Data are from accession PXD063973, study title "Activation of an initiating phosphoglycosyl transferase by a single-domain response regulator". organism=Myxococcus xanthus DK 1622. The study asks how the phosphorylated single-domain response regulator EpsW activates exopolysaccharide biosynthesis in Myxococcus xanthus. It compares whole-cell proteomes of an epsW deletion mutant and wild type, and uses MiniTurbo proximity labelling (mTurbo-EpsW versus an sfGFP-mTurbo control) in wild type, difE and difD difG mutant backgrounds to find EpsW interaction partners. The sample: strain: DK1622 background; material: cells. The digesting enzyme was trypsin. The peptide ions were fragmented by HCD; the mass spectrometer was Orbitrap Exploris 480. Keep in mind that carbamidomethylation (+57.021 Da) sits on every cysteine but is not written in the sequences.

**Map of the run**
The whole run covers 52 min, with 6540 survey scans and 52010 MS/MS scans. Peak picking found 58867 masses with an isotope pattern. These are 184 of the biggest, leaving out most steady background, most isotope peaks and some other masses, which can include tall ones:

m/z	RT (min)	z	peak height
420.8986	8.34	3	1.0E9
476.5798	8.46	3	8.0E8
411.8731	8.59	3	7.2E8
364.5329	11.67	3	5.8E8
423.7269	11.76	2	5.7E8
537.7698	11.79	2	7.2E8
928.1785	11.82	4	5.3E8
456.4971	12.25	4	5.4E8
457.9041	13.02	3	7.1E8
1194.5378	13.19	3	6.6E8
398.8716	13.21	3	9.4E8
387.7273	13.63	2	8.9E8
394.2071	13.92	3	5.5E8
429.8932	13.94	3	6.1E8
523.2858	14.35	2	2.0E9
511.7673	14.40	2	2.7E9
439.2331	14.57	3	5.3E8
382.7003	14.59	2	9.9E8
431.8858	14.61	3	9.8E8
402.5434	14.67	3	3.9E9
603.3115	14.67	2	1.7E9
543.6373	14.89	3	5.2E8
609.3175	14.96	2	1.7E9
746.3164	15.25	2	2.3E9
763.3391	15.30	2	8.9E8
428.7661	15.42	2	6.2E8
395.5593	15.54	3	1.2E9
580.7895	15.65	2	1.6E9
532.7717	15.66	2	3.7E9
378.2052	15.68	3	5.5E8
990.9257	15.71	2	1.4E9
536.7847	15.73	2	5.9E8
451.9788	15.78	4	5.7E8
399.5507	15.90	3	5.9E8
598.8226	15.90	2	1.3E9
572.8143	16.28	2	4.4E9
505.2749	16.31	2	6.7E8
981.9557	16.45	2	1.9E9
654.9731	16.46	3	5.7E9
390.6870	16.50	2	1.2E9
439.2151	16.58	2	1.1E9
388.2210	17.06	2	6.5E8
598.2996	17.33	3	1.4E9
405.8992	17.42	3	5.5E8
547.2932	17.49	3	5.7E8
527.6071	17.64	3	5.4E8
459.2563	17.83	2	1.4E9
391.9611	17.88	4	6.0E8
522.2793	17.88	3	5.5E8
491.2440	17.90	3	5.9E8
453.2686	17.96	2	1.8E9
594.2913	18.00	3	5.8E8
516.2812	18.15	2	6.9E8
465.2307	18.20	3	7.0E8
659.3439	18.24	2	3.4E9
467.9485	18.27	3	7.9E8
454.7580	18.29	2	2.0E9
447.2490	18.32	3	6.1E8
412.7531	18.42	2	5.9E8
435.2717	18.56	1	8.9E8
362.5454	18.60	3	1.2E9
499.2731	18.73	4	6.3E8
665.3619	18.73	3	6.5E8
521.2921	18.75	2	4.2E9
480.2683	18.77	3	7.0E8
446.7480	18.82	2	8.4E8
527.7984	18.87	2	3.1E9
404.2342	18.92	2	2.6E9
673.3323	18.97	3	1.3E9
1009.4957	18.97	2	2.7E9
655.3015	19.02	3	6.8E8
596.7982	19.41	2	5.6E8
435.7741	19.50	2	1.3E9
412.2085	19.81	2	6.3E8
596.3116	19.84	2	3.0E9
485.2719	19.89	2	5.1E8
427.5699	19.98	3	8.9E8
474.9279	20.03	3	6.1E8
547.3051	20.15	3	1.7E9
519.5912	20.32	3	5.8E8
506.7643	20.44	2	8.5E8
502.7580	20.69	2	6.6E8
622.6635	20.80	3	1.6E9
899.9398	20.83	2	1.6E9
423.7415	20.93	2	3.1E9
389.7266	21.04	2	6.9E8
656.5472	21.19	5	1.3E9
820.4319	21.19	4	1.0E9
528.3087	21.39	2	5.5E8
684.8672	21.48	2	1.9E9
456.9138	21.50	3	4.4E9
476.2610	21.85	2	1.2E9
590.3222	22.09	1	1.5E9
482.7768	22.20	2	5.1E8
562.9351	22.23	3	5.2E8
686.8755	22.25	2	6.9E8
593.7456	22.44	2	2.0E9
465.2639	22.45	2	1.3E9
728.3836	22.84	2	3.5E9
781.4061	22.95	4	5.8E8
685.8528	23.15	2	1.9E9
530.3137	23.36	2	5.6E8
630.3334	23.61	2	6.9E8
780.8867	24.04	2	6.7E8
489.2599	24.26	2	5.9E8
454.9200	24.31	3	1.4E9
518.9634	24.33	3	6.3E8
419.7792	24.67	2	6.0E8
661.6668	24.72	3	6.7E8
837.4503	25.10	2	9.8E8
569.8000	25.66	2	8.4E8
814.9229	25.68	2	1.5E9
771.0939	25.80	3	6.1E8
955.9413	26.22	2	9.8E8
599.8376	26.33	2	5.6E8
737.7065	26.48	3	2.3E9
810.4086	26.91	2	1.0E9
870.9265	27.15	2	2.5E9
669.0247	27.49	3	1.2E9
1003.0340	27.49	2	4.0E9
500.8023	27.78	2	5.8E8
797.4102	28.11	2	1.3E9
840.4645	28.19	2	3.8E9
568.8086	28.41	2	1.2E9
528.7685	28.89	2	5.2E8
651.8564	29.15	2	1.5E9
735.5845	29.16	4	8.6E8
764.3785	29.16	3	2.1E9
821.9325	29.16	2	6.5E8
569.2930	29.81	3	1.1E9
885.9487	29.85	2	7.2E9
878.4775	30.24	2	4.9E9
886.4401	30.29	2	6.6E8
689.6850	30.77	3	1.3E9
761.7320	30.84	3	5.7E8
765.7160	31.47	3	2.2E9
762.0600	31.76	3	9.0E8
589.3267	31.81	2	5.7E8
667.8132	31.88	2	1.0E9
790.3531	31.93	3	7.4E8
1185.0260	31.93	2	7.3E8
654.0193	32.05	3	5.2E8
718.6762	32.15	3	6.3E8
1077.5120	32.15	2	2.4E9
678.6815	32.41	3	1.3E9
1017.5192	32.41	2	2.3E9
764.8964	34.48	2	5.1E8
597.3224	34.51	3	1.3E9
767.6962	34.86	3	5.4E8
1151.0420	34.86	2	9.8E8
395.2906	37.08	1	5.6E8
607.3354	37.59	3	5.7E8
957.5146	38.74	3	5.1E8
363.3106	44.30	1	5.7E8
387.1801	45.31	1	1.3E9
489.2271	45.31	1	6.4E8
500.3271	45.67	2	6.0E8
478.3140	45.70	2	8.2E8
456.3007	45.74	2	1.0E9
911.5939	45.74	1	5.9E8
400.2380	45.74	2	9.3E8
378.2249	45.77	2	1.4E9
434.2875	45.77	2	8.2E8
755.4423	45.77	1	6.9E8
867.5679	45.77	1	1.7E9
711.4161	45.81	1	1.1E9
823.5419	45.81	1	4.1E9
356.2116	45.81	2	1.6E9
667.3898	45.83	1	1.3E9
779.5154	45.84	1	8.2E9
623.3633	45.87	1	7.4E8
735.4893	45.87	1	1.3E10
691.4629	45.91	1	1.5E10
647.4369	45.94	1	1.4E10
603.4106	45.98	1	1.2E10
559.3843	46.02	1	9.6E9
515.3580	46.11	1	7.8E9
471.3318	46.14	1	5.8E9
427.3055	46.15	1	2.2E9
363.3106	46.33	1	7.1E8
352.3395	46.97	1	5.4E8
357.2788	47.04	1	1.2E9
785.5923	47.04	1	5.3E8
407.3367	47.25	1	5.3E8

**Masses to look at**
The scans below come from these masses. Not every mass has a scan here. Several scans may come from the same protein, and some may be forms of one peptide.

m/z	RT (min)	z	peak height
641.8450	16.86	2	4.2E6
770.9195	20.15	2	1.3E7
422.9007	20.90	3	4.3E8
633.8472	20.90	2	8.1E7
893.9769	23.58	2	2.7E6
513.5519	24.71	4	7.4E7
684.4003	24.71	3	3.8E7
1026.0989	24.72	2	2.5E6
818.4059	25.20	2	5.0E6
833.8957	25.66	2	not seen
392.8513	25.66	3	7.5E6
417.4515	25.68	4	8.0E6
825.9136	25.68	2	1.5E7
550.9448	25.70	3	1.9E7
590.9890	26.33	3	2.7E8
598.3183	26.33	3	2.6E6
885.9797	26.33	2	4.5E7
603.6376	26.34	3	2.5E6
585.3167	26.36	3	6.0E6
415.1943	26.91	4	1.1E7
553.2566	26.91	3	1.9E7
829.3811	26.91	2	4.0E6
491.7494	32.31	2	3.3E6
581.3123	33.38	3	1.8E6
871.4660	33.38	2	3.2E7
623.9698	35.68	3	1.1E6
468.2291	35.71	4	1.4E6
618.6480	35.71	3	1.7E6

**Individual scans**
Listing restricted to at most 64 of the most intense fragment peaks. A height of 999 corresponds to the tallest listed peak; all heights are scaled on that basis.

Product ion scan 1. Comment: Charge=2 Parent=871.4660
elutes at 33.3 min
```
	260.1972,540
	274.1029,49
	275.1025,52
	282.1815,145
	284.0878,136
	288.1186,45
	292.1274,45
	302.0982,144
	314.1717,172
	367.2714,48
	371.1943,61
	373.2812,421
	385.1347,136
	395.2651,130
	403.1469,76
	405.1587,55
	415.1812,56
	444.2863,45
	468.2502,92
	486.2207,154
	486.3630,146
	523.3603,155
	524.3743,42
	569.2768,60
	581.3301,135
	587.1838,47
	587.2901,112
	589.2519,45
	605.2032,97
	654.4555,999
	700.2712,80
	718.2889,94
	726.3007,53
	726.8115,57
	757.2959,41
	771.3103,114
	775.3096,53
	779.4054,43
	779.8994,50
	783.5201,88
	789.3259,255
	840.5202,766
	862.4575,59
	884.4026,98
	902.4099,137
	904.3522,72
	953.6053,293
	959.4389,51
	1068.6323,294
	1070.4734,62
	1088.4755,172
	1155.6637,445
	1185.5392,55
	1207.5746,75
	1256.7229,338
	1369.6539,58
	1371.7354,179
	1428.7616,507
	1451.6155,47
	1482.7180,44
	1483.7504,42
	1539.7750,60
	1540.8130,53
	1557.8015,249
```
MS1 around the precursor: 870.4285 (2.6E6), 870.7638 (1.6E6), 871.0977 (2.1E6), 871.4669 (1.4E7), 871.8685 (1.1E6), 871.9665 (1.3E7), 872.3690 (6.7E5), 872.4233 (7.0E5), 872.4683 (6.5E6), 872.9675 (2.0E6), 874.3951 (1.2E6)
Assignments:
y2 +KL	260.1972
y3 +L	373.2812
y4 +I	486.3630
y6 +PA	654.4555
y8 +GE	840.5202
y9 +I	953.6053
y10 +D	1068.6323
y11 +S	1155.6637
y12 +T	1256.7229
y13 +D	1371.7354
y14 +G	1428.7616
y15 +E	1557.8015
y15(2+)	779.4054
b3 +ALE	314.1717
b4 +G	371.1943
b5 +D	486.2207
b8 +TSD	789.3259
b9 +I	902.4099
b10 +G	959.4389
b11 +E	1088.4755
b12 +P	1185.5392
b14 +AI	1369.6539
b8-H2O	771.3103
b9-H2O	884.4026
b11-H2O	1070.4734
prec-H2O(2+)	862.4575
int. GDT	274.1029
int. PAI	282.1815
int. EGD-H2O	284.0878
int. EGD	302.0982
int. PAIL	395.2651
int. EGDT	403.1469
int. LEGD	415.1812
int. PAILK	523.3603
Proposed peptide: ALEGDTSDIGEPAILKL 99%

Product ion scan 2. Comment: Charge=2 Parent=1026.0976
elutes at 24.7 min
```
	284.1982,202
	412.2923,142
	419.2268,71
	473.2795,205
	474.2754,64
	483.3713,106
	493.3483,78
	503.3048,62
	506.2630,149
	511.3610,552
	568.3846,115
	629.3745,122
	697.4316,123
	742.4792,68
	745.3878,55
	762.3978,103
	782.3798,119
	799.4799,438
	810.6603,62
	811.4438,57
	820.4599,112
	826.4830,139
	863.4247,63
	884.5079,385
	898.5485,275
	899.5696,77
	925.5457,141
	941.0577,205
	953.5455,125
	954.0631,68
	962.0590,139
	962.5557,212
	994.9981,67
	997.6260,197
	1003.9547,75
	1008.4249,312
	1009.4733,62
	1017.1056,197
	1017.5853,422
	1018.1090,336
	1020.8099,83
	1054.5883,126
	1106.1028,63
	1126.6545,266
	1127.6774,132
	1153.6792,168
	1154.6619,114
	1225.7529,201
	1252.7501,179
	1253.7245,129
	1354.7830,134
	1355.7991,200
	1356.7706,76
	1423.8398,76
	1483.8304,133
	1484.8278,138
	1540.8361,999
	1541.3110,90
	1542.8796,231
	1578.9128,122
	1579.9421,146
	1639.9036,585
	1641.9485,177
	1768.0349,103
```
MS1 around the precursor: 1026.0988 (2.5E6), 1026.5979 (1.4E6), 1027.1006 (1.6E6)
Assignments:
y4	473.2795
y5 +R	629.3745
y7 +GL	799.4799
y8 +V	898.5485
y9 +V	997.6260
y10 +E	1126.6545
y11 +V	1225.7529
y12 +E	1354.7830
y13 +E	1483.8304
y14 +G	1540.8361
y15 +V	1639.9036
y15(2+)	820.4599
y16 +K	1768.0349
y16(2+)	884.5079
y17(2+) +I	941.0577
b3 +GII	284.1982
b4 +K	412.2923
b5 +V	511.3610
b6 +G	568.3846
b7 +E	697.4316
b8 +E	826.4830
b9 +V	925.5457
b10 +E	1054.5883
b15	1578.9128
y14-NH3(2+)	762.3978
y15-H2O(2+)	811.4438
b5-H2O	493.3483
a5	483.3713
prec-H2O(2+)	1017.1056
prec-NH3(2+)	1017.5853
y13 isotope	1484.8278
Proposed peptide: GIIKVGEEVEVVGLRPTQK 99%

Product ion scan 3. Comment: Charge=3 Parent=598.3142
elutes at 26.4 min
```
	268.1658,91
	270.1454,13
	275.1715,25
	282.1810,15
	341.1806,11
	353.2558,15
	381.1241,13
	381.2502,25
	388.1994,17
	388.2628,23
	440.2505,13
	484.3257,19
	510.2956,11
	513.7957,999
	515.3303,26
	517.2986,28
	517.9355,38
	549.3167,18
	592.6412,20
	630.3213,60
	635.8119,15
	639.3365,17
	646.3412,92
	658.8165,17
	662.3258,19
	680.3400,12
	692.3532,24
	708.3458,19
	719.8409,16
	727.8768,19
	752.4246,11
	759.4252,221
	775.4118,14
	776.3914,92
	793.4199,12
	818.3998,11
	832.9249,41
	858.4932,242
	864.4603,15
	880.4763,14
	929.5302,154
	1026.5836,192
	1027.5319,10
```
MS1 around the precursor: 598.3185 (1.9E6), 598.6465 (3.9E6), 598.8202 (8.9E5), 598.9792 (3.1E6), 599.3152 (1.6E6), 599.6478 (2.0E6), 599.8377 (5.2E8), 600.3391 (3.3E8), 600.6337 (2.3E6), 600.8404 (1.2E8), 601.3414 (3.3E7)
Assignments:
y5	515.3303
y13(2+)	662.3258
y14(2+) +D	719.8409
y16(2+) +LL	832.9249
prec-NH3(3+)	592.6412
Proposed peptide: KLLDQGMAGDNIGALVR, carrying a sodium ion in place of a proton (+21.982 Da) at an undetermined site 40%

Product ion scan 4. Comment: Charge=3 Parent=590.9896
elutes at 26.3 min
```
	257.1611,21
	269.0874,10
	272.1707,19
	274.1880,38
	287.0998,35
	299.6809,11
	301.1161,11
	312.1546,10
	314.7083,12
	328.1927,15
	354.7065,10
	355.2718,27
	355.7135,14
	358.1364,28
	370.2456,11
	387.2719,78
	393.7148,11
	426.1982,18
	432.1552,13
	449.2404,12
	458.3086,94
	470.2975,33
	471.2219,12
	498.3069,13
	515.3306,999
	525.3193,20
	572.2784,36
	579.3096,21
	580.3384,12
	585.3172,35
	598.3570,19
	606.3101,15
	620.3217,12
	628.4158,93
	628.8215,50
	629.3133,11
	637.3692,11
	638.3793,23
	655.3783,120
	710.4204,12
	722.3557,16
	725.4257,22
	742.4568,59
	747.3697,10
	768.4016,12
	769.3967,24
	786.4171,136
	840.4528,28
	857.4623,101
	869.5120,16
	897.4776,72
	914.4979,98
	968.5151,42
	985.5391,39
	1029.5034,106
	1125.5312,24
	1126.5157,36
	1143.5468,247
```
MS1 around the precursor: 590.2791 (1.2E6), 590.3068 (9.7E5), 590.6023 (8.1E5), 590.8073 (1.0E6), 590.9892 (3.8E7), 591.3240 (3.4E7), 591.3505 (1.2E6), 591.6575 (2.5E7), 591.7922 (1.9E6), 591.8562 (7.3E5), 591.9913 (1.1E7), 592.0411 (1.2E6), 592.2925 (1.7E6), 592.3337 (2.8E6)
Assignments:
y2 +VR	274.1880
y3 +L	387.2719
y4 +A	458.3086
y5 +G	515.3306
y6 +I	628.4158
y6(2+)	314.7083
y7 +N	742.4568
y9 +GD	914.4979
y10 +A	985.5391
b3 +KLL	355.2718
b4 +D	470.2975
b5 +Q	598.3570
b5(2+)	299.6809
b6 +G	655.3783
b6(2+)	328.1927
b7 +M	786.4171
b7(2+)	393.7148
b8 +A	857.4623
b10 +GD	1029.5034
b11 +N	1143.5468
b11(2+)	572.2784
b12(2+) +I	628.8215
y2-NH3	257.1611
y3-NH3	370.2456
y5-NH3	498.3069
y7-NH3	725.4257
y8-NH3	840.4528
y9-NH3	897.4776
y9-NH3(2+)	449.2404
y10-NH3	968.5151
b6-H2O	637.3692
b7-H2O	768.4016
b7-NH3	769.3967
b11-H2O	1125.5312
b11-NH3	1126.5157
prec-NH3(3+)	585.3172
int. GDN	287.0998
int. DQG	301.1161
int. AGDN	358.1364
int. DQGM	432.1552
Proposed peptide: KLLDQGMAGDNIGALVR 99%

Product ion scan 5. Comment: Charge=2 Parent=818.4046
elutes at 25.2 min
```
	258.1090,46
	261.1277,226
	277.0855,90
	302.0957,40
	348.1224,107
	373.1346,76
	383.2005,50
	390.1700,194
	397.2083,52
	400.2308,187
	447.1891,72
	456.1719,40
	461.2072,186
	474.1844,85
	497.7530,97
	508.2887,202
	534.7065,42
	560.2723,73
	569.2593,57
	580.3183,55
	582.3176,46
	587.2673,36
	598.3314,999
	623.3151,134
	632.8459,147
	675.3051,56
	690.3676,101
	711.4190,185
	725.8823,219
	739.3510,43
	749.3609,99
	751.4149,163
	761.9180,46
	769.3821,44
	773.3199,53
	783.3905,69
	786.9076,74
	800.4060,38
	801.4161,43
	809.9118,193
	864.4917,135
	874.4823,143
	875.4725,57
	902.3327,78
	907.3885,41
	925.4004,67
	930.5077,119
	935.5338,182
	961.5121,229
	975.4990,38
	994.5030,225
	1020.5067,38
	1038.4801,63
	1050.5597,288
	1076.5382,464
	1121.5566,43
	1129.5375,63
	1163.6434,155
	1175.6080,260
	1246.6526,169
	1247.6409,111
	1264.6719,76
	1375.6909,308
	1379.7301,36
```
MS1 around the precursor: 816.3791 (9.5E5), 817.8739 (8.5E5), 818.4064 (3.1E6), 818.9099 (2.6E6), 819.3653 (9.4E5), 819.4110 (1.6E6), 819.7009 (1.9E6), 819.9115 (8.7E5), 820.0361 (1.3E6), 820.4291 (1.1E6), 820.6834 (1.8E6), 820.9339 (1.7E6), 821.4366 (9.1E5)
Assignments:
y3 +PQR	400.2308
y5 +PT	598.3314
y6 +I	711.4190
y7 +Y	874.4823
y8 +S	961.5121
y9 +D	1076.5382
y10 +V	1175.6080
y11 +A	1246.6526
y12 +E	1375.6909
b2 +LM[Oxidation]	261.1277
b3 +E	390.1700
b4 +A	461.2072
b5 +V	560.2723
b6 +D	675.3051
b8 +SY	925.4004
b9 +I	1038.4801
y3-NH3	383.2005
y5-H2O	580.3183
b4-CH4SO	397.2083
b8-H2O	907.3885
int. M[Oxidation]E	277.0855
int. M[Oxidation]EA	348.1224
int. M[Oxidation]EAV	447.1891
Proposed peptide: LM[Oxidation]EAVDSYIPTPQR 99%

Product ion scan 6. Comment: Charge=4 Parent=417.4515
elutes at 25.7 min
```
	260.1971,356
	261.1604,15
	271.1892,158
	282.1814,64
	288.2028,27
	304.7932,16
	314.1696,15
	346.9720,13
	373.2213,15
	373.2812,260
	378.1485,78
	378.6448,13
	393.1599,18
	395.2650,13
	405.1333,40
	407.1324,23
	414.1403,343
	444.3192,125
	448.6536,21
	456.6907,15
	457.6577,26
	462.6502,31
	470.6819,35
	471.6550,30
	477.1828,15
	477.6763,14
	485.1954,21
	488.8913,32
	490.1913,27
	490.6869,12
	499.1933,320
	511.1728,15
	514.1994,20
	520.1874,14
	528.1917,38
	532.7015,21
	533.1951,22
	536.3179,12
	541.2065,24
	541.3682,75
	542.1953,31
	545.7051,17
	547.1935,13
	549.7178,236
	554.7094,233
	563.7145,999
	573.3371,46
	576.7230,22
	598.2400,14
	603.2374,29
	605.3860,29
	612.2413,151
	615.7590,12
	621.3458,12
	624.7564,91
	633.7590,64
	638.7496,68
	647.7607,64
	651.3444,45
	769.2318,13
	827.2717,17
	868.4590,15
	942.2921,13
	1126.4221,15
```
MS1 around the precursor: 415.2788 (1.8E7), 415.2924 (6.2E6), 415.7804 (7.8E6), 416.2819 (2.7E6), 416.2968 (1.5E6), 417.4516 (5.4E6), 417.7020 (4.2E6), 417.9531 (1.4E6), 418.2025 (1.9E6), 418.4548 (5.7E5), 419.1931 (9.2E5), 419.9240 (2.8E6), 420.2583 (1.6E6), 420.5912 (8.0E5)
Assignments:
y2 +LK	260.1971
y3 +I	373.2812
y4 +A	444.3192
y5 +P	541.3682
y5(2+)	271.1892
b3 +ALE	314.1696
b8	827.2717
b11 +IGE	1126.4221
int. PAI	282.1814
int. PAIL	395.2650
Proposed peptide: ALEGDTSDIGEPAILK, carrying a calcium ion in place of two protons (+37.947 Da) at an undetermined site 40%

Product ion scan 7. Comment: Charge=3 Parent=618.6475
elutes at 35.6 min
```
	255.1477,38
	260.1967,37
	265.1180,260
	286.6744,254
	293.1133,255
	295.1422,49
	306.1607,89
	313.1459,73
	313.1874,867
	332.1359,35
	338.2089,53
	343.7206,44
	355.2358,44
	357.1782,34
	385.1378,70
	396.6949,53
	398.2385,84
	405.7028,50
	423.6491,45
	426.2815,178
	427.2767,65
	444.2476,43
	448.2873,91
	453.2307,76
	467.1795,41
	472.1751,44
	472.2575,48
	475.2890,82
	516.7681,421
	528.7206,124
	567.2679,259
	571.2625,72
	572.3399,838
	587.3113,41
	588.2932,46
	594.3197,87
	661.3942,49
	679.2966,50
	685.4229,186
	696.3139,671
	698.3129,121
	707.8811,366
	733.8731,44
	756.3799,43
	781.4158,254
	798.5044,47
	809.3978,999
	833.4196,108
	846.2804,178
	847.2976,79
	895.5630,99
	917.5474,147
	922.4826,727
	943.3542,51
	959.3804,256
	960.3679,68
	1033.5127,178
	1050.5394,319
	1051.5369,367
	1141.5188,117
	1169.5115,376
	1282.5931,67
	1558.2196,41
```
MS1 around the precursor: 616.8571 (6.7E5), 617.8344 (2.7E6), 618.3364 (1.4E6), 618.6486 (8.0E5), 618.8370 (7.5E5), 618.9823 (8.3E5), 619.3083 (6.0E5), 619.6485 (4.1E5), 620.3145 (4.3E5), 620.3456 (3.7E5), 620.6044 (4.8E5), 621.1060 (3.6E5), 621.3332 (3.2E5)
Assignments:
y2 +LK	260.1967
y5 +GSA	475.2890
y6 +P	572.3399
y6(2+)	286.6744
y7 +I	685.4229
y8 +I	798.5044
y9 +P	895.5630
y9(2+)	448.2873
y14(2+)	707.8811
y14(3+)	472.2575
y15(2+) +F	781.4158
b2 +YE	293.1133
b7	846.2804
b8 +I	959.3804
b10 +PI	1169.5115
b11 +I	1282.5931
a2	265.1180
a10	1141.5188
Proposed peptide: YEFPGDDIPIIPGSALK + a sodium ion in place of a proton (+21.982 Da) (site open) 90%

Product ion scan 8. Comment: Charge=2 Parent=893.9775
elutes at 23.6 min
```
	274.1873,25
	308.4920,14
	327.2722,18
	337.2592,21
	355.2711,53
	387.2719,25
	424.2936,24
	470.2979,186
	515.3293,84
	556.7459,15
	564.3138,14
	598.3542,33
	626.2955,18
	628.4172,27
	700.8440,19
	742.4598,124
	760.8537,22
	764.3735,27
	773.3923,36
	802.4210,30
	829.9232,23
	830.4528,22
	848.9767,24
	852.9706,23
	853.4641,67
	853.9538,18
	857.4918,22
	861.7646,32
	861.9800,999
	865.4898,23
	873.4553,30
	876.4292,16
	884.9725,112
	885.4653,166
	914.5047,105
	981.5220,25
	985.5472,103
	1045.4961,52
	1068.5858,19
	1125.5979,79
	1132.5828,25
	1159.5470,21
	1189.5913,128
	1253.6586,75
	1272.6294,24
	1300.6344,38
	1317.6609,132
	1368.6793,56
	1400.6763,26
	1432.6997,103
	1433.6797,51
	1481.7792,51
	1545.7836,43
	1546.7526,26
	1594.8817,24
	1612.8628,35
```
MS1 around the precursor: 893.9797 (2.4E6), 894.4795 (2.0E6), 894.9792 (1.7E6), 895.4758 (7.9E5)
Relative to scan 4, this peptide measures about 15.99 Da heavier. The peaks in common include scan 4's b5, y2, y3, y5, y6, y7, y9 and y10. Shifted by that mass: that scan's b7 to 802.4210, b8 to 873.4553, b10 to 1045.4961, b11 to 1159.5470.
Assignments:
y2 +VR	274.1873
y3 +L	387.2719
y5 +GA	515.3293
y6 +I	628.4172
y7 +N	742.4598
y8 +D	857.4918
y9 +G	914.5047
y10 +A	985.5472
y11 +M[Oxidation]	1132.5828
y12 +G	1189.5913
y13 +Q	1317.6609
y14 +D	1432.6997
y15 +L	1545.7836
y15(2+)	773.3923
y16(2+) +L	829.9232
b3 +KLL	355.2711
b4 +D	470.2979
b5 +Q	598.3542
b7 +GM[Oxidation]	802.4210
b8 +A	873.4553
b10 +GD	1045.4961
b11 +N	1159.5470
b12 +I	1272.6294
b14 +GA	1400.6763
b14(2+)	700.8440
b16 +LV	1612.8628
y11-CH4SO	1068.5858
y12-CH4SO	1125.5979
y13-CH4SO	1253.6586
y13-NH3	1300.6344
y15-CH4SO	1481.7792
y15-H2O(2+)	764.3735
b3-H2O	337.2592
a3	327.2722
prec-CH4SO(2+)	861.9800
prec-H2O(2+)	884.9725
prec-NH3(2+)	885.4653
Proposed peptide: KLLDQGM[Oxidation]AGDNIGALVR 99%

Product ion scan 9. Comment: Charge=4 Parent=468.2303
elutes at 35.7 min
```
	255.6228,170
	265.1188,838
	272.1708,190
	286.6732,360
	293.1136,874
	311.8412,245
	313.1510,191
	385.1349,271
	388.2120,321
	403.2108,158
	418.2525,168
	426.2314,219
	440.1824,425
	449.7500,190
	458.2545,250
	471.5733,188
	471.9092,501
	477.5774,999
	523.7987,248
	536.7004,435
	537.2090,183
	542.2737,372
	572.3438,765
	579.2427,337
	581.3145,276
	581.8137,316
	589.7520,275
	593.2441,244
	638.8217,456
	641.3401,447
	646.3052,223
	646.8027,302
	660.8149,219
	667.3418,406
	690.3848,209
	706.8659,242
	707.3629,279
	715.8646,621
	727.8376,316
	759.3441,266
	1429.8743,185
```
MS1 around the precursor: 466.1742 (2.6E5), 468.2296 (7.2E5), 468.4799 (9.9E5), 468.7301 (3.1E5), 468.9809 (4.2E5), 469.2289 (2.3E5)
Assignments:
y6	572.3438
y6(2+)	286.6732
y11(2+)	581.3145
y12(2+) +D	638.8217
y13(2+) +G	667.3418
y14(2+) +P	715.8646
b2 +YE	293.1136
b3 +F	440.1824
y5-NH3	458.2545
y14-H2O(2+)	706.8659
y14-NH3(2+)	707.3629
a2	265.1188
int. PGSA	313.1510
int. PGSAL	426.2314
y11(2+) isotope	581.8137
Proposed peptide: YEFPGDDIPIIPGSALK and a potassium ion in place of a proton (+37.956 Da), position not fixed by the fragments 40%

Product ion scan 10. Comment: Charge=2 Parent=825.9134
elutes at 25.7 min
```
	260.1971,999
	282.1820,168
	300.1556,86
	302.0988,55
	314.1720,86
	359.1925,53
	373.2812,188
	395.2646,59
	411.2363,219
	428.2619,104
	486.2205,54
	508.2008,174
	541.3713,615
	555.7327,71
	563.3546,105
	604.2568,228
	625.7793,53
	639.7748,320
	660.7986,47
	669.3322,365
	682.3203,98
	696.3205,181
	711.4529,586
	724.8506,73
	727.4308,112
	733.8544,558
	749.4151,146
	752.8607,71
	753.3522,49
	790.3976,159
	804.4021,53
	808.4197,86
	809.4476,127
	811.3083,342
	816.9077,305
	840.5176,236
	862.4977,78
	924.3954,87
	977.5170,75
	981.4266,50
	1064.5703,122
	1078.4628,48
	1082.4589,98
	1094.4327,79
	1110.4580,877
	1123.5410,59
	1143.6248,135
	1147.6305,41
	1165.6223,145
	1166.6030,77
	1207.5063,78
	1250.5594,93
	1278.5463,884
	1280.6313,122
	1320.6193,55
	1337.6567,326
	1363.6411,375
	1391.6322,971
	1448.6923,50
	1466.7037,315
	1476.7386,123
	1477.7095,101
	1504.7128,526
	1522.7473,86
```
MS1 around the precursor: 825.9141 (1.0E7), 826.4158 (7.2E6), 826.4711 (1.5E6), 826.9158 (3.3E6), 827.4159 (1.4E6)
Against scan 1, the neutral mass is about 91.11 Da lighter. Shared peaks include scan 1's b3 and b5. Moved by the same mass: scan 1's b9 to 811.3083 (b8 here), b14 to 1278.5463 (b13 here), y10 to 977.5170 (y9 here), y11 to 1064.5703 (y10 here), y12 to 1165.6223 (y11 here).
Assignments:
y2 +LK	260.1971
y3 +I	373.2812
y5 +PA	541.3713
y7 +GE	727.4308
y8 +I	840.5176
y9 +D[Cation:Na]	977.5170
y10 +S	1064.5703
y11 +T	1165.6223
y12 +D	1280.6313
y13 +G	1337.6567
y13(2+)	669.3322
y14 +E	1466.7037
y14(2+)	733.8544
y15(2+) +L	790.3976
b3 +ALE	314.1720
b5 +GD	486.2205
b8 +TSD[Cation:Na]	811.3083
b9 +I	924.3954
b10 +G	981.4266
b11 +E	1110.4580
b12 +P	1207.5063
b13 +A	1278.5463
b14 +I	1391.6322
b15 +L	1504.7128
y13-NH3	1320.6193
y14-H2O	1448.6923
y14-H2O(2+)	724.8506
a11	1082.4589
a13	1250.5594
a14	1363.6411
prec-H2O(2+)	816.9077
int. PAI	282.1820
int. LEG	300.1556
int. EGD	302.0988
int. PAIL	395.2646
Proposed peptide: ALEGDTSDIGEPAILK with a sodium ion in place of a proton (+21.982 Da); the site is not settled 90%

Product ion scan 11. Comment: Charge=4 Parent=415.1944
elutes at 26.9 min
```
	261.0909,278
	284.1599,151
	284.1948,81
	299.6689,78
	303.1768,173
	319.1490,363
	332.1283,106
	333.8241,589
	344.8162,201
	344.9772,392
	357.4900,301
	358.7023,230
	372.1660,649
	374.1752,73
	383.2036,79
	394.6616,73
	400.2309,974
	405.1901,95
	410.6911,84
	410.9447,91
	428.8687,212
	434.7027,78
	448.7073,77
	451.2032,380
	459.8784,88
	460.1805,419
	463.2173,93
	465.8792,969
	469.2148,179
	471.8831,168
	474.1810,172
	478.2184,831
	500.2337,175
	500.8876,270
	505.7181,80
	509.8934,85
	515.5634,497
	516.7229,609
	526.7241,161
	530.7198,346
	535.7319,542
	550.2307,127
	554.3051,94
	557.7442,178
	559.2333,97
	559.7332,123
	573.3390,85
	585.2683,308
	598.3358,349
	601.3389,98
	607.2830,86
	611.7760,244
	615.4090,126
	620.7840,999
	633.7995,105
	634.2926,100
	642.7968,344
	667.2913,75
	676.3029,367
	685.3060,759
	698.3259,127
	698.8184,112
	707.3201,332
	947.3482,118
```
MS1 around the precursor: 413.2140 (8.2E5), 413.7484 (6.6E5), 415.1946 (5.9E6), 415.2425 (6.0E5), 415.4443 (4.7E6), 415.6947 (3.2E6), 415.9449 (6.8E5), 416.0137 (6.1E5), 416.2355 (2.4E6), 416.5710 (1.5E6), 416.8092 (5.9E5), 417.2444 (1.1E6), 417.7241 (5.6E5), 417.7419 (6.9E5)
Compared with scan 5, this peptide measures about 21.95 Da heavier. Recurring here: scan 5's y3 and y5. Moved by the same mass: that scan's b8 to 947.3482.
Assignments:
y2 +QR	303.1768
y3 +P	400.2309
y5 +PT	598.3358
y5(2+)	299.6689
y9(2+)	557.7442
y10(2+) +V	607.2830
y11(2+) +A	642.7968
y12(2+) +E	707.3201
b3 +LME	374.1752
b8	947.3482
y3-NH3	383.2036
y11-H2O(2+)	633.7995
y11-NH3(2+)	634.2926
prec-H2O(4+)	410.6911
prec-NH3(4+)	410.9447
int. MEA	332.1283
Proposed peptide: LMEAVDSYIPTPQR, carrying a calcium ion in place of two protons (+37.947 Da) at an undetermined site 90%

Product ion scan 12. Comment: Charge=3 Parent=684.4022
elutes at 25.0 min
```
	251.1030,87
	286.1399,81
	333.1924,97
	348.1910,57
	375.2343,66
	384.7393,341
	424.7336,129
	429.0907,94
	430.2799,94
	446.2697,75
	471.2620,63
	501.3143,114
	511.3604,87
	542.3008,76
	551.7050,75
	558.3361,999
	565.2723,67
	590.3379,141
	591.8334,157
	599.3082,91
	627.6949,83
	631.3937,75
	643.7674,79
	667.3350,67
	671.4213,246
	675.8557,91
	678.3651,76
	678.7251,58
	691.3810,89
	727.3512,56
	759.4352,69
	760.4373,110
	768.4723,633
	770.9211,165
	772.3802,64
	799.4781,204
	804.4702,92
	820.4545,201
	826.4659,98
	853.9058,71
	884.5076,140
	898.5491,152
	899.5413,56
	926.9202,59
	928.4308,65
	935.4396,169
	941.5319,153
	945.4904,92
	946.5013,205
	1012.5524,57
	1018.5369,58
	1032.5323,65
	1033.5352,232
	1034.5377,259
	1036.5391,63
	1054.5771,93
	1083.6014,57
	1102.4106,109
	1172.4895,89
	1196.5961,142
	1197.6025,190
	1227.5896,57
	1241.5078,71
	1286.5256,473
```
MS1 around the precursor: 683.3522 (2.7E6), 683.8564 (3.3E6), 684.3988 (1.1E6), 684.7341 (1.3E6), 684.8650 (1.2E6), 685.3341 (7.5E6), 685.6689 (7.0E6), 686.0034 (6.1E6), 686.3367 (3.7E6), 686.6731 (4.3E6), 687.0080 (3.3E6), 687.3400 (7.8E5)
The same neutral mass as scan 2, at another charge and at about the same time. Shared peaks include that scan's b5, b8, b10, y7, y8, y15(2+) and y16(2+).
Assignments:
y7	799.4781
y8 +V	898.5491
y14(2+)	770.9211
y15(2+) +V	820.4545
y16(2+) +K	884.5076
y17(3+) +I	627.6949
b5	511.3604
b8 +GEE	826.4659
b10 +VE	1054.5771
prec-NH3(3+)	678.7251
Proposed peptide: GIIKVGEEVEVVGLRPTQK 90%
Probably mixed in: ALYYGHSYCGNPLGAAIAR, 3+, precursor 685.34. Ions: b3 348.1910, y4 430.2799, y5 501.3143, y6 558.3361, y7 671.4213, y8 768.4723, b10 1172.4895, b11 1286.5256

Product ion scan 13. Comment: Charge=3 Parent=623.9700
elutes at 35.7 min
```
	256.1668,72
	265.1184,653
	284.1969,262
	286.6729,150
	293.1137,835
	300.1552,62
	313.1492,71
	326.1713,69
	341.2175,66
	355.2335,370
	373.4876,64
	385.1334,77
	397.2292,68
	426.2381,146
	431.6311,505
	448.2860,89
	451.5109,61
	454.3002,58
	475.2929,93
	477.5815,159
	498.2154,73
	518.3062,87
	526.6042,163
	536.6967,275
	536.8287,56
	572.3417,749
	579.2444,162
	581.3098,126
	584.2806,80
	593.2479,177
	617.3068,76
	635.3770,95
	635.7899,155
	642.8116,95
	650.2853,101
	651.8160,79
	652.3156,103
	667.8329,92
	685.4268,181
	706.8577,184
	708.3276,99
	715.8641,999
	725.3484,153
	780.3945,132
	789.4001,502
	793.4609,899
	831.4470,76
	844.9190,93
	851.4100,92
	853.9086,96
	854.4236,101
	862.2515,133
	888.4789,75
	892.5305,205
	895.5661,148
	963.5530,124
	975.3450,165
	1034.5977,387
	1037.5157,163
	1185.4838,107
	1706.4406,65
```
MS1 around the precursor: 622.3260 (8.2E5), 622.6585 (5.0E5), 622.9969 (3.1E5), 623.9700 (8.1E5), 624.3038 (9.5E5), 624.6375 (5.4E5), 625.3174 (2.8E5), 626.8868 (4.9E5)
Relative to scan 7, this peptide measures about 15.97 Da heavier. The peaks in common include scan 7's b2, y5, y6, y6(2+), y7, y9 and y9(2+). Shifted by that mass, divided by the ion's charge: that scan's b7 to 862.2515, b8 to 975.3450, b10 to 1185.4838, y14(2+) to 715.8641, y14(3+) to 477.5815.
Assignments:
y5	475.2929
y6 +P	572.3417
y6(2+)	286.6729
y7 +I	685.4268
y9 +PI	895.5661
y9(2+)	448.2860
y11(2+) +D[Cation:Ca]I	581.3098
y14(2+) +PGD	715.8641
y14(3+)	477.5815
y15(2+) +F	789.4001
y15(3+)	526.6042
y16(2+) +E	853.9086
b2 +YE	293.1137
b7	862.2515
b8 +I	975.3450
b10 +PI	1185.4838
y14-H2O(2+)	706.8577
y15-H2O(2+)	780.3945
y16-H2O(2+)	844.9190
a2	265.1184
int. PGSA	313.1492
int. PGSAL	426.2381
Proposed peptide: YEFPGDDIPIIPGSALK with a calcium ion in place of two protons (+37.947 Da) (unlocalised) 90%

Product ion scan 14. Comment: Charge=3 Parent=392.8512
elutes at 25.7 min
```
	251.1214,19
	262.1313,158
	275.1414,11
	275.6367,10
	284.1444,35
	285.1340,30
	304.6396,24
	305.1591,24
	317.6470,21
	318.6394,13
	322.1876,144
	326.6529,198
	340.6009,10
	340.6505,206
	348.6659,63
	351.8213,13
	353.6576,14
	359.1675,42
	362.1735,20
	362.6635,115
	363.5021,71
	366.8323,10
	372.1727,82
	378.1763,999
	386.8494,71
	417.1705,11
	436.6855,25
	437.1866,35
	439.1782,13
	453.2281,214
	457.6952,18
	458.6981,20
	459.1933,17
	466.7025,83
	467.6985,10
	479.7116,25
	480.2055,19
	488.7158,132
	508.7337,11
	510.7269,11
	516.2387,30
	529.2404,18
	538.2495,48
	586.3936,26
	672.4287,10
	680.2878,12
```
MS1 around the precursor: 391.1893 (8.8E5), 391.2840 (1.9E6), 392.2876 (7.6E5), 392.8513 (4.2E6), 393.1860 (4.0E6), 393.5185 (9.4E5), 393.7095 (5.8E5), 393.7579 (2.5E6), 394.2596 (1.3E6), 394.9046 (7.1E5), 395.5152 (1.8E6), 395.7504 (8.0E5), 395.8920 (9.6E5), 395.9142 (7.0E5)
Assignments:
y2 +FR	322.1876
y3 +M	453.2281
y7(2+)	439.1782
y8(2+) +V	488.7158
y9(2+) +V	538.2495
y9(3+)	359.1675
y2-NH3	305.1591
y8-H2O(2+)	479.7116
y8-NH3(2+)	480.2055
y9-H2O(2+)	529.2404
prec-H2O(3+)	386.8494
Proposed peptide: TVVTGVEMFR plus a calcium ion in place of two protons (+37.947 Da), site not determined 90%

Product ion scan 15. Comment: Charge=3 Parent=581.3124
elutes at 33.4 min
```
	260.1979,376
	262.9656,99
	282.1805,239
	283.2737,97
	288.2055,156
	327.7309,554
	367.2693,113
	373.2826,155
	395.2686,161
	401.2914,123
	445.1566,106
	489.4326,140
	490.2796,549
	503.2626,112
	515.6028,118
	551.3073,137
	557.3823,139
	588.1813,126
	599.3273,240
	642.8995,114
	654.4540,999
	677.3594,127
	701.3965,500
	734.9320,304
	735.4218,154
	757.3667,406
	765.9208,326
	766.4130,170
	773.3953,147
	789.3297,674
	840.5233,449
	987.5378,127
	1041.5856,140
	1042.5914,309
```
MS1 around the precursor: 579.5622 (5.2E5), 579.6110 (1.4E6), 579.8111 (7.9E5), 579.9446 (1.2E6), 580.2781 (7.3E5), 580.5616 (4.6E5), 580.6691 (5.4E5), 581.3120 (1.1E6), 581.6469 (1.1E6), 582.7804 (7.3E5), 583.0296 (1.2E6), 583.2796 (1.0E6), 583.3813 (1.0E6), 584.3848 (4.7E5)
The same neutral mass as scan 1, in a different charge state and at about the same time. Recurring here: scan 1's b8, y2, y3, y6 and y8.
Assignments:
y2 +KL	260.1979
y3 +L	373.2826
y6 +PAI	654.4540
y6(2+)	327.7309
y8 +GE	840.5233
b8	789.3297
int. PAI	282.1805
int. PAIL	395.2686
Proposed peptide: ALEGDTSDIGEPAILKL 90%

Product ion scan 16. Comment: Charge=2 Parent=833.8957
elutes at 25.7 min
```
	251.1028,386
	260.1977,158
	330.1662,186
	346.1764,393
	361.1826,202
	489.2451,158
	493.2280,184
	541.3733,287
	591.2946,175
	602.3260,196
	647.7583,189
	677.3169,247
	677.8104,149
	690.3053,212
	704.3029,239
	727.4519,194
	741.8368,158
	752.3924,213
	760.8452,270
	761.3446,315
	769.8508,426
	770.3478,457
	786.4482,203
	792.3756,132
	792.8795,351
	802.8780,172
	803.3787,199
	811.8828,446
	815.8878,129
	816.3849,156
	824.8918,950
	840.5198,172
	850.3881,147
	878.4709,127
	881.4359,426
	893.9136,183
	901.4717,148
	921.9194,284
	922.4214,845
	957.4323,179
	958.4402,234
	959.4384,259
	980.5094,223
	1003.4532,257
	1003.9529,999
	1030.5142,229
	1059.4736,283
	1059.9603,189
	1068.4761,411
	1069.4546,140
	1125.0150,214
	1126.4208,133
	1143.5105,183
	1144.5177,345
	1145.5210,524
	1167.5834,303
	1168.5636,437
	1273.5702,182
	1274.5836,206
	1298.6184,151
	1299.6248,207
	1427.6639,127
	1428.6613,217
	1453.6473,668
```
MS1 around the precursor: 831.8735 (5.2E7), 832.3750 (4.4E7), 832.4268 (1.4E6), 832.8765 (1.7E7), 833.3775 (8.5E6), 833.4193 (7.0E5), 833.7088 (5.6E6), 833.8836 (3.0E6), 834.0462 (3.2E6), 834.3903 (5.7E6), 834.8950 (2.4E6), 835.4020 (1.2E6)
Assignments:
y2 +LK	260.1977
y5 +PAI	541.3733
y8 +IGE	840.5198
y11(2+) +TSD[Cation:Ca]	591.2946
y13(2+) +GD	677.3169
y14(2+) +E	741.8368
b11	1126.4208
prec-H2O(2+)	824.8918
Proposed peptide: ALEGDTSDIGEPAILK plus a calcium ion in place of two protons (+37.947 Da), site not determined 40%

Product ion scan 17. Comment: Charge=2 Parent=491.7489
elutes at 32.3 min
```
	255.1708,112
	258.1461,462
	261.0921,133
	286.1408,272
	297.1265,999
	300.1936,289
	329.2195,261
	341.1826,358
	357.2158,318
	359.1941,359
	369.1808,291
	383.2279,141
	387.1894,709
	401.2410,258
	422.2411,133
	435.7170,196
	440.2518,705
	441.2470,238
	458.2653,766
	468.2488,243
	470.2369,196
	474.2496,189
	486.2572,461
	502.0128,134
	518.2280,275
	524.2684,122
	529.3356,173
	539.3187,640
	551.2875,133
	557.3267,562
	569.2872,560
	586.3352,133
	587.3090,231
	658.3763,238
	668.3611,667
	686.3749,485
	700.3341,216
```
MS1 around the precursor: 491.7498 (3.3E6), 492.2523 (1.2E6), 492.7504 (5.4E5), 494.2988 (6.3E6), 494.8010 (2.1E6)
Assignments:
y2 +MF	297.1265
b3 +TVV	300.1936
b4 +T	401.2410
b5 +G	458.2653
b6 +V	557.3267
b7 +E	686.3749
b4-H2O	383.2279
b5-H2O	440.2518
b6-H2O	539.3187
b7-H2O	668.3611
a6	529.3356
a7	658.3763
int. VTG	258.1461
int. EM	261.0921
int. GVE	286.1408
int. VVTG	357.2158
int. TGVE	387.1894
Proposed peptide: TVVTGVEMF 98%

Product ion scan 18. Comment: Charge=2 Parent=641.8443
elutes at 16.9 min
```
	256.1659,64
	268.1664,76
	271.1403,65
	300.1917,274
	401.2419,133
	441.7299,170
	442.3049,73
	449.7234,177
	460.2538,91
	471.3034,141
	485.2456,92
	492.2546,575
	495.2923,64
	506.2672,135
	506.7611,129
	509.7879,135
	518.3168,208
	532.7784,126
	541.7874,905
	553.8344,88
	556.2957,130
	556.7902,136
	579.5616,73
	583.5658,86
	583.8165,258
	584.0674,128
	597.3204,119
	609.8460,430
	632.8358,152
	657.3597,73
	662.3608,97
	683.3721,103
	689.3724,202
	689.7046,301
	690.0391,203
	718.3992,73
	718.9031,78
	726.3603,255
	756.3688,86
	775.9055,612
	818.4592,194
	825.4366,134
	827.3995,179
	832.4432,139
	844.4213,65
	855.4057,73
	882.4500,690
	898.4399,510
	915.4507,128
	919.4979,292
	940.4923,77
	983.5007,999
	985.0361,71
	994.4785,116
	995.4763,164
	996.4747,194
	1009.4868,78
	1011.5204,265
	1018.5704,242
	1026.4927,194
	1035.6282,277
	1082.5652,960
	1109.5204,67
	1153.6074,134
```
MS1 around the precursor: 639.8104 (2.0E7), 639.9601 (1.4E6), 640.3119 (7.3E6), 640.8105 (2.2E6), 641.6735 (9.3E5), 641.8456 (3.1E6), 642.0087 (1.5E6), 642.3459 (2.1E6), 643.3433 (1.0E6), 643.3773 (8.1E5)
Relative to scan 17, this peptide measures about 300.19 Da heavier. Recurring here: that scan's b3 and b4. Shifted by that mass: scan 17's y2 to 597.3204 (y4 here).
Assignments:
y4	597.3204
y5 +E	726.3603
y6 +V	825.4366
y7 +G	882.4500
y7(2+)	441.7299
y8 +T	983.5007
y8(2+)	492.2546
y9 +V	1082.5652
y9(2+)	541.7874
b3 +TVV	300.1917
b4 +T	401.2419
y5-CH4SO	662.3608
y7-CH4SO	818.4592
y8-CH4SO	919.4979
y8-CH4SO(2+)	460.2538
y9-CH4SO	1018.5704
y9-CH4SO(2+)	509.7879
y9-H2O(2+)	532.7784
prec-CH4SO(2+)	609.8460
prec-H2O(2+)	632.8358
Proposed peptide: TVVTGVEM[Oxidation]FRK 99%

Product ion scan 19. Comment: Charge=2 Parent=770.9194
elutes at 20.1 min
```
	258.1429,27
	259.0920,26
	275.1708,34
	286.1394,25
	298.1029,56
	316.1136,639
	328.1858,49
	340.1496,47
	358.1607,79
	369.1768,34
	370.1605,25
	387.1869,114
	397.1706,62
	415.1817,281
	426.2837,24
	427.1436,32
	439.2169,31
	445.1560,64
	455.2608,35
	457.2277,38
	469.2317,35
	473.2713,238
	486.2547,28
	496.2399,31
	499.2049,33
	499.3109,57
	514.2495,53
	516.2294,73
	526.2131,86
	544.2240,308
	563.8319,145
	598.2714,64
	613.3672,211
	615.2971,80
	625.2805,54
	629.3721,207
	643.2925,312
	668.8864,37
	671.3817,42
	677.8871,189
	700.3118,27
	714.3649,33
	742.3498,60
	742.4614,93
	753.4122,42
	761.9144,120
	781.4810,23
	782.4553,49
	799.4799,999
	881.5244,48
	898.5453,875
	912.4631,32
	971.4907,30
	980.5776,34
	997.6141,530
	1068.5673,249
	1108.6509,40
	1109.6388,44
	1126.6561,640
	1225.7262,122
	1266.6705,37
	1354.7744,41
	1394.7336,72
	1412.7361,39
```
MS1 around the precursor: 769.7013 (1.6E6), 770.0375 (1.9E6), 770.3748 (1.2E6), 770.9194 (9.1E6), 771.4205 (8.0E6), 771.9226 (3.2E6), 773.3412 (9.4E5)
Relative to scan 2, this peptide measures about 510.36 Da lighter. Recurring here: scan 2's y4, y5, y7, y8, y9, y10, y11 and y12. Shifted by that mass: that scan's b9 to 415.1817 (b4 here), b10 to 544.2240 (b5 here), b15 to 1068.5673 (b10 here).
Assignments:
y2 +QK	275.1708
y4 +PT	473.2713
y5 +R	629.3721
y6 +L	742.4614
y7 +G	799.4799
y8 +V	898.5453
y9 +V	997.6141
y9(2+)	499.3109
y10 +E	1126.6561
y10(2+)	563.8319
y11 +V	1225.7262
y11(2+)	613.3672
y12 +E	1354.7744
y12(2+)	677.8871
b3 +GEE	316.1136
b4 +V	415.1817
b5 +E	544.2240
b6 +V	643.2925
b9 +VGL	912.4631
b10 +R	1068.5673
b12 +PT	1266.6705
b13 +Q	1394.7336
y2-NH3	258.1429
y4-H2O	455.2608
y7-NH3	782.4553
y8-NH3	881.5244
y10-H2O	1108.6509
y10-NH3	1109.6388
y12-H2O(2+)	668.8864
b3-H2O	298.1029
b4-H2O	397.1706
b5-H2O	526.2131
b6-H2O	625.2805
a4	387.1869
a5	516.2294
a6	615.2971
prec-H2O(2+)	761.9144
int. EE	259.0920
int. VEV	328.1858
int. EEV-H2O	340.1496
int. EEV	358.1607
int. VGLR	426.2837
int. EVEV	457.2277
Proposed peptide: GEEVEVVGLRPTQK 99%

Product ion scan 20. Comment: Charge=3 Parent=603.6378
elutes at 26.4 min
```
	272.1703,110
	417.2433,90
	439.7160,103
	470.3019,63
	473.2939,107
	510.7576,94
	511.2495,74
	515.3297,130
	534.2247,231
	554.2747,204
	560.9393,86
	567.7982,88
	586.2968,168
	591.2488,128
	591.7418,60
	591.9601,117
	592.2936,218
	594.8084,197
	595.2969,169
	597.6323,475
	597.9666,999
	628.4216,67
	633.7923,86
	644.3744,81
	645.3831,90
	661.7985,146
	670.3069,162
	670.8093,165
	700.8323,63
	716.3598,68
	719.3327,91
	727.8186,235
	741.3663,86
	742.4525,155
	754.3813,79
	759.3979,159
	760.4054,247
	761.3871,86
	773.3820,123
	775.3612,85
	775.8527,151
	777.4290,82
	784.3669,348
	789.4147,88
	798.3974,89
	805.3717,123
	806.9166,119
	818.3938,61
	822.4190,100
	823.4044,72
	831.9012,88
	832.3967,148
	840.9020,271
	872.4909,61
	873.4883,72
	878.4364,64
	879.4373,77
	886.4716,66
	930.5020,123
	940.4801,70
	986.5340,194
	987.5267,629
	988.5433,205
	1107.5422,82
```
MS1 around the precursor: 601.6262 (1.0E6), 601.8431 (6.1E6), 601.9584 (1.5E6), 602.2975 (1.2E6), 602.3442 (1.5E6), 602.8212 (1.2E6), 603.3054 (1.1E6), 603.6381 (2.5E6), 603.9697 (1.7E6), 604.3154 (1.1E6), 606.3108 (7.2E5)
Assignments:
y5	515.3297
y6 +I	628.4216
y7 +N	742.4525
y13(2+)	670.3069
y14(2+) +D	727.8186
y15(2+) +L	784.3669
y16(2+) +L	840.9020
y16(3+)	560.9393
b4	470.3019
b10(2+)	534.2247
b11(2+) +N	591.2488
y13-NH3(2+)	661.7985
y15-H2O(2+)	775.3612
y15-NH3(2+)	775.8527
y16-H2O(2+)	831.9012
y16-NH3(2+)	832.3967
prec-H2O(3+)	597.6323
prec-NH3(3+)	597.9666
y13(2+) isotope	670.8093
Proposed peptide: KLLDQGMAGDNIGALVR + a calcium ion in place of two protons (+37.947 Da) (site open) 40%

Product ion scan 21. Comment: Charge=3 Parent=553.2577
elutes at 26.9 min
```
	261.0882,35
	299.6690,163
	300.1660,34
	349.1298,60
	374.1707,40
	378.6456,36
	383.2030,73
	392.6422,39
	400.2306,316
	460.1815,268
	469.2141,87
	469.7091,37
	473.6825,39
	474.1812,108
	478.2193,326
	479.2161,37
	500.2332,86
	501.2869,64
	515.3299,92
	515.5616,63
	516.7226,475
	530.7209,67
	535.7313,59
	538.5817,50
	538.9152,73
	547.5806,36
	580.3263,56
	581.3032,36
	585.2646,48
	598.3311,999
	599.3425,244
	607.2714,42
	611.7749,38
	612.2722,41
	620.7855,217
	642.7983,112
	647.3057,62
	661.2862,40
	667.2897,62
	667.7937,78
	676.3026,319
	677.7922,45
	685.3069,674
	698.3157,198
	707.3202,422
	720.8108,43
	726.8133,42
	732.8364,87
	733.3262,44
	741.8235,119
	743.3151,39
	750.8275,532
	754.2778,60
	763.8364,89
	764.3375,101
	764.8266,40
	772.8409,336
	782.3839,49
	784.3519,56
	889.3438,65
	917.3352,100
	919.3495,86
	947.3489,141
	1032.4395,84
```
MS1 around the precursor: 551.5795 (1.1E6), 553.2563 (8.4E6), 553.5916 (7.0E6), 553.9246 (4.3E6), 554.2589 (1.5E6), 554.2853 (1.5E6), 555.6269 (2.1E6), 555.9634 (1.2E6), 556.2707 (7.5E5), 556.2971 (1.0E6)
The same neutral mass as scan 11, in a different charge state and at about the same time. The peaks in common include scan 11's b3, b8, y3, y5, y5(2+), y11(2+) and y12(2+).
Assignments:
y3 +PQR	400.2306
y5 +PT	598.3311
y5(2+)	299.6690
y11(2+)	642.7983
y12(2+) +E	707.3202
y13(2+) +M	772.8409
y13(3+)	515.5616
b3 +LME	374.1707
b8	947.3489
y3-NH3	383.2030
y5-H2O	580.3263
y5-NH3	581.3032
y12-H2O(2+)	698.3157
y13-H2O(2+)	763.8364
a8	919.3495
prec-NH3(3+)	547.5806
y13-H2O(2+) isotope	764.3375
Proposed peptide: LMEAVDSYIPTPQR with a calcium ion in place of two protons (+37.947 Da) (unlocalised) 90%

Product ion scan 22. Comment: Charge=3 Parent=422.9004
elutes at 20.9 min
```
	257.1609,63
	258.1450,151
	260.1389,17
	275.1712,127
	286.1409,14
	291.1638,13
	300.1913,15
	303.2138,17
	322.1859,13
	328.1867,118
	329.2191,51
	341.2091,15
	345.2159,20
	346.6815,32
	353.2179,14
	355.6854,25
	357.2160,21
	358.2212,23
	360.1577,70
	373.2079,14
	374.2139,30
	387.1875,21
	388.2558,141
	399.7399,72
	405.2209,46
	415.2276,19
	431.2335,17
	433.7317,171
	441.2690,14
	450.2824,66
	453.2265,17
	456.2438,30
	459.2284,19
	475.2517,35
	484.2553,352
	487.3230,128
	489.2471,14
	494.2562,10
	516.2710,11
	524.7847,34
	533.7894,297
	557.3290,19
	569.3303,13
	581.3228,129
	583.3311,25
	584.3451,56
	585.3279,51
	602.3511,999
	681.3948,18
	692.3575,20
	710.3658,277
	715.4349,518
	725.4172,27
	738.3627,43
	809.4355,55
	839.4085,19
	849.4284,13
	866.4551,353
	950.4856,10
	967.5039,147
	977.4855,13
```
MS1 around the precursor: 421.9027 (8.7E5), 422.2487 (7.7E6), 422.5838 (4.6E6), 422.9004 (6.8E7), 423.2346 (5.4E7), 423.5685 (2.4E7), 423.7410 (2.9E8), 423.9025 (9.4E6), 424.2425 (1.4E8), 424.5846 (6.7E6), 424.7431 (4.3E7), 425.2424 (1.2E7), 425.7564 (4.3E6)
Against scan 18, this peptide measures about 15.99 Da lighter. Recurring here: scan 18's b3. Moved by the same mass, divided by the ion's charge: that scan's y4 to 581.3228, y5 to 710.3658, y6 to 809.4355, y7 to 866.4551, y7(2+) to 433.7317.
Assignments:
y2 +RK	303.2138
y3 +F	450.2824
y4 +M	581.3228
y4(2+)	291.1638
y5 +E	710.3658
y5(2+)	355.6854
y6 +V	809.4355
y6(2+)	405.2209
y7 +G	866.4551
y7(2+)	433.7317
y8 +T	967.5039
y8(2+)	484.2553
y9(2+) +V	533.7894
b3 +TVV	300.1913
b6 +TGV	557.3290
y5-H2O	692.3575
y5-H2O(2+)	346.6815
y7-NH3	849.4284
y8-NH3	950.4856
y8-H2O(2+)	475.2517
y9-H2O(2+)	524.7847
int. VTG	258.1450
int. GVE	286.1409
int. VVTG	357.2160
int. TGVE	387.1875
Proposed peptide: TVVTGVEMFRK 99%
Probably mixed in: MIDVLQK, 2+, precursor 423.74. Ions: y2 275.1712, b3 360.1577, y3 388.2558, b4 459.2284, y4 487.3230, y5 602.3511, y6 715.4349

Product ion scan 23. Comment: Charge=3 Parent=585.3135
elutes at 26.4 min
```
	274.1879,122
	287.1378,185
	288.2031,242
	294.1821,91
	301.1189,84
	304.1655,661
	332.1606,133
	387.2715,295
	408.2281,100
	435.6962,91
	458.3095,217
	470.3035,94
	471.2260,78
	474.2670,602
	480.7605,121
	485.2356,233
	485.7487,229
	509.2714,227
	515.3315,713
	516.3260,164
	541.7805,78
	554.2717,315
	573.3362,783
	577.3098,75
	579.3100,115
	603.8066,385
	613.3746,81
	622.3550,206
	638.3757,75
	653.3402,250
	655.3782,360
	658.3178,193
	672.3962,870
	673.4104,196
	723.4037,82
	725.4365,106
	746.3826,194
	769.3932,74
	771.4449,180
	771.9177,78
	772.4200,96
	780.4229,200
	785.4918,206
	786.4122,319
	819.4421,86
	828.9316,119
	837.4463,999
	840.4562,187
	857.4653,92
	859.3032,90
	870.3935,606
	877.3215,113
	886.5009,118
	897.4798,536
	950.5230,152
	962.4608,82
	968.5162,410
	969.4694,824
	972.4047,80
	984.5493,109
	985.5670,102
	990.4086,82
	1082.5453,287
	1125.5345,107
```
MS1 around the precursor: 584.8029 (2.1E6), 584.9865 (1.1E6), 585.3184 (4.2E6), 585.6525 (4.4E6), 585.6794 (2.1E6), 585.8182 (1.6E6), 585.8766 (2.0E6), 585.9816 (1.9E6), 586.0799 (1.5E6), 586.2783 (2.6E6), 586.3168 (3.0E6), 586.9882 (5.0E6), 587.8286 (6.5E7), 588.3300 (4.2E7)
Compared with scan 4, this peptide measures about 17.03 Da lighter. The peaks in common include scan 4's b4, b6, b7, y2, y3, y4 and y5. Moved by the same mass: that scan's y7 to 725.4365, y9 to 897.4798, y10 to 968.5162.
Assignments:
y2 +VR	274.1879
y3 +L	387.2715
y4 +A	458.3095
y5 +G	515.3315
y7 +N[Ammonia-loss]I	725.4365
y8 +D	840.4562
y9 +G	897.4798
y10 +A	968.5162
b4	470.3035
b6 +QG	655.3782
b7 +M	786.4122
b7-NH3	769.3932
prec-H2O(3+)	579.3100
Proposed peptide: KLLDQGMAGDN[Ammonia-loss]IGALVR 70%

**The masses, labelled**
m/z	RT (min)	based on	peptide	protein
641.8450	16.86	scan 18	TVVTGVEM[Oxidation]FRK	tuf1 (or a close relative)
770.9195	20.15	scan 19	GEEVEVVGLRPTQK	tuf1 (or a close relative)
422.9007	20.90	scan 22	TVVTGVEMFRK	tuf1 (or a close relative)
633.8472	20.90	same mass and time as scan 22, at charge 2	TVVTGVEMFRK	tuf1 (or a close relative)
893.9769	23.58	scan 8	KLLDQGM[Oxidation]AGDNIGALVR	tuf1 (or a close relative)
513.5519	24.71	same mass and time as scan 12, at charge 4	GIIKVGEEVEVVGLRPTQK	tuf1 (or a close relative)
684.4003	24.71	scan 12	GIIKVGEEVEVVGLRPTQK	tuf1 (or a close relative)
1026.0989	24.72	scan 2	GIIKVGEEVEVVGLRPTQK	tuf1 (or a close relative)
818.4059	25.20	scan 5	LM[Oxidation]EAVDSYIPTPQR	tuf1 (or a close relative)
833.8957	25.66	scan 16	ALEGDTSDIGEPAILK + a calcium ion in place of two protons (+37.947 Da) (site open) (only a guess)	tuf1 (or a close relative), if the peptide is right
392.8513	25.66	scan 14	TVVTGVEMFR with a calcium ion in place of two protons (+37.947 Da) (unlocalised)	tuf1 (or a close relative)
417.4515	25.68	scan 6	ALEGDTSDIGEPAILK with a calcium ion in place of two protons (+37.947 Da); the site is not settled (only a guess)	tuf1 (or a close relative), if the peptide is right
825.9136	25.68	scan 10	ALEGDTSDIGEPAILK and a sodium ion in place of a proton (+21.982 Da), position not fixed by the fragments	tuf1 (or a close relative)
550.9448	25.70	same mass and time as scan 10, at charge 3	ALEGDTSDIGEPAILK, carrying a sodium ion in place of a proton (+21.982 Da) at an undetermined site	tuf1 (or a close relative)
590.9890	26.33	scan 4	KLLDQGMAGDNIGALVR	tuf1 (or a close relative)
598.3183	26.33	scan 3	KLLDQGMAGDNIGALVR + a sodium ion in place of a proton (+21.982 Da) (site open) (only a guess)	tuf1 (or a close relative), if the peptide is right
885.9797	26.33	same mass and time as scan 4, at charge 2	KLLDQGMAGDNIGALVR	tuf1 (or a close relative)
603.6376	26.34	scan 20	KLLDQGMAGDNIGALVR, carrying a calcium ion in place of two protons (+37.947 Da) at an undetermined site (only a guess)	tuf1 (or a close relative), if the peptide is right
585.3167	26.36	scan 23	KLLDQGMAGDN[Ammonia-loss]IGALVR (uncertain)	tuf1 (or a close relative), if the peptide is right
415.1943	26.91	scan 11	LMEAVDSYIPTPQR and a calcium ion in place of two protons (+37.947 Da), position not fixed by the fragments	tuf1 (or a close relative)
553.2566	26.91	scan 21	LMEAVDSYIPTPQR and a calcium ion in place of two protons (+37.947 Da), position not fixed by the fragments	tuf1 (or a close relative)
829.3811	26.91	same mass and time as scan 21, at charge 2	LMEAVDSYIPTPQR with a calcium ion in place of two protons (+37.947 Da); the site is not settled	tuf1 (or a close relative)
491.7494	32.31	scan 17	TVVTGVEMF	tuf1 (or a close relative)
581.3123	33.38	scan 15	ALEGDTSDIGEPAILKL	tuf1 (or a close relative)
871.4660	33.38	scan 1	ALEGDTSDIGEPAILKL	tuf1 (or a close relative)
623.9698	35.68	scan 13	YEFPGDDIPIIPGSALK + a calcium ion in place of two protons (+37.947 Da) (site open)	tuf1 (or a close relative)
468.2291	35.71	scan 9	YEFPGDDIPIIPGSALK plus a potassium ion in place of a proton (+37.956 Da), site not determined (only a guess)	tuf1 (or a close relative), if the peptide is right
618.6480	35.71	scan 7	YEFPGDDIPIIPGSALK with a sodium ion in place of a proton (+21.982 Da) (unlocalised)	tuf1 (or a close relative)

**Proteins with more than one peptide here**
- Scans 1, 2, 4, 5, 7, 8, 10, 11, 12, 13, 14, 15, 17, 18, 19, 21 and 22: 10 peptides of Elongation factor Tu 1 (tuf1, Q1D7V1). These scans cover residues 161-207 and 237-282 of its 396 residues. Each could also come from a close relative. Scans 3, 6, 9, 16, 20 and 23 may belong here too.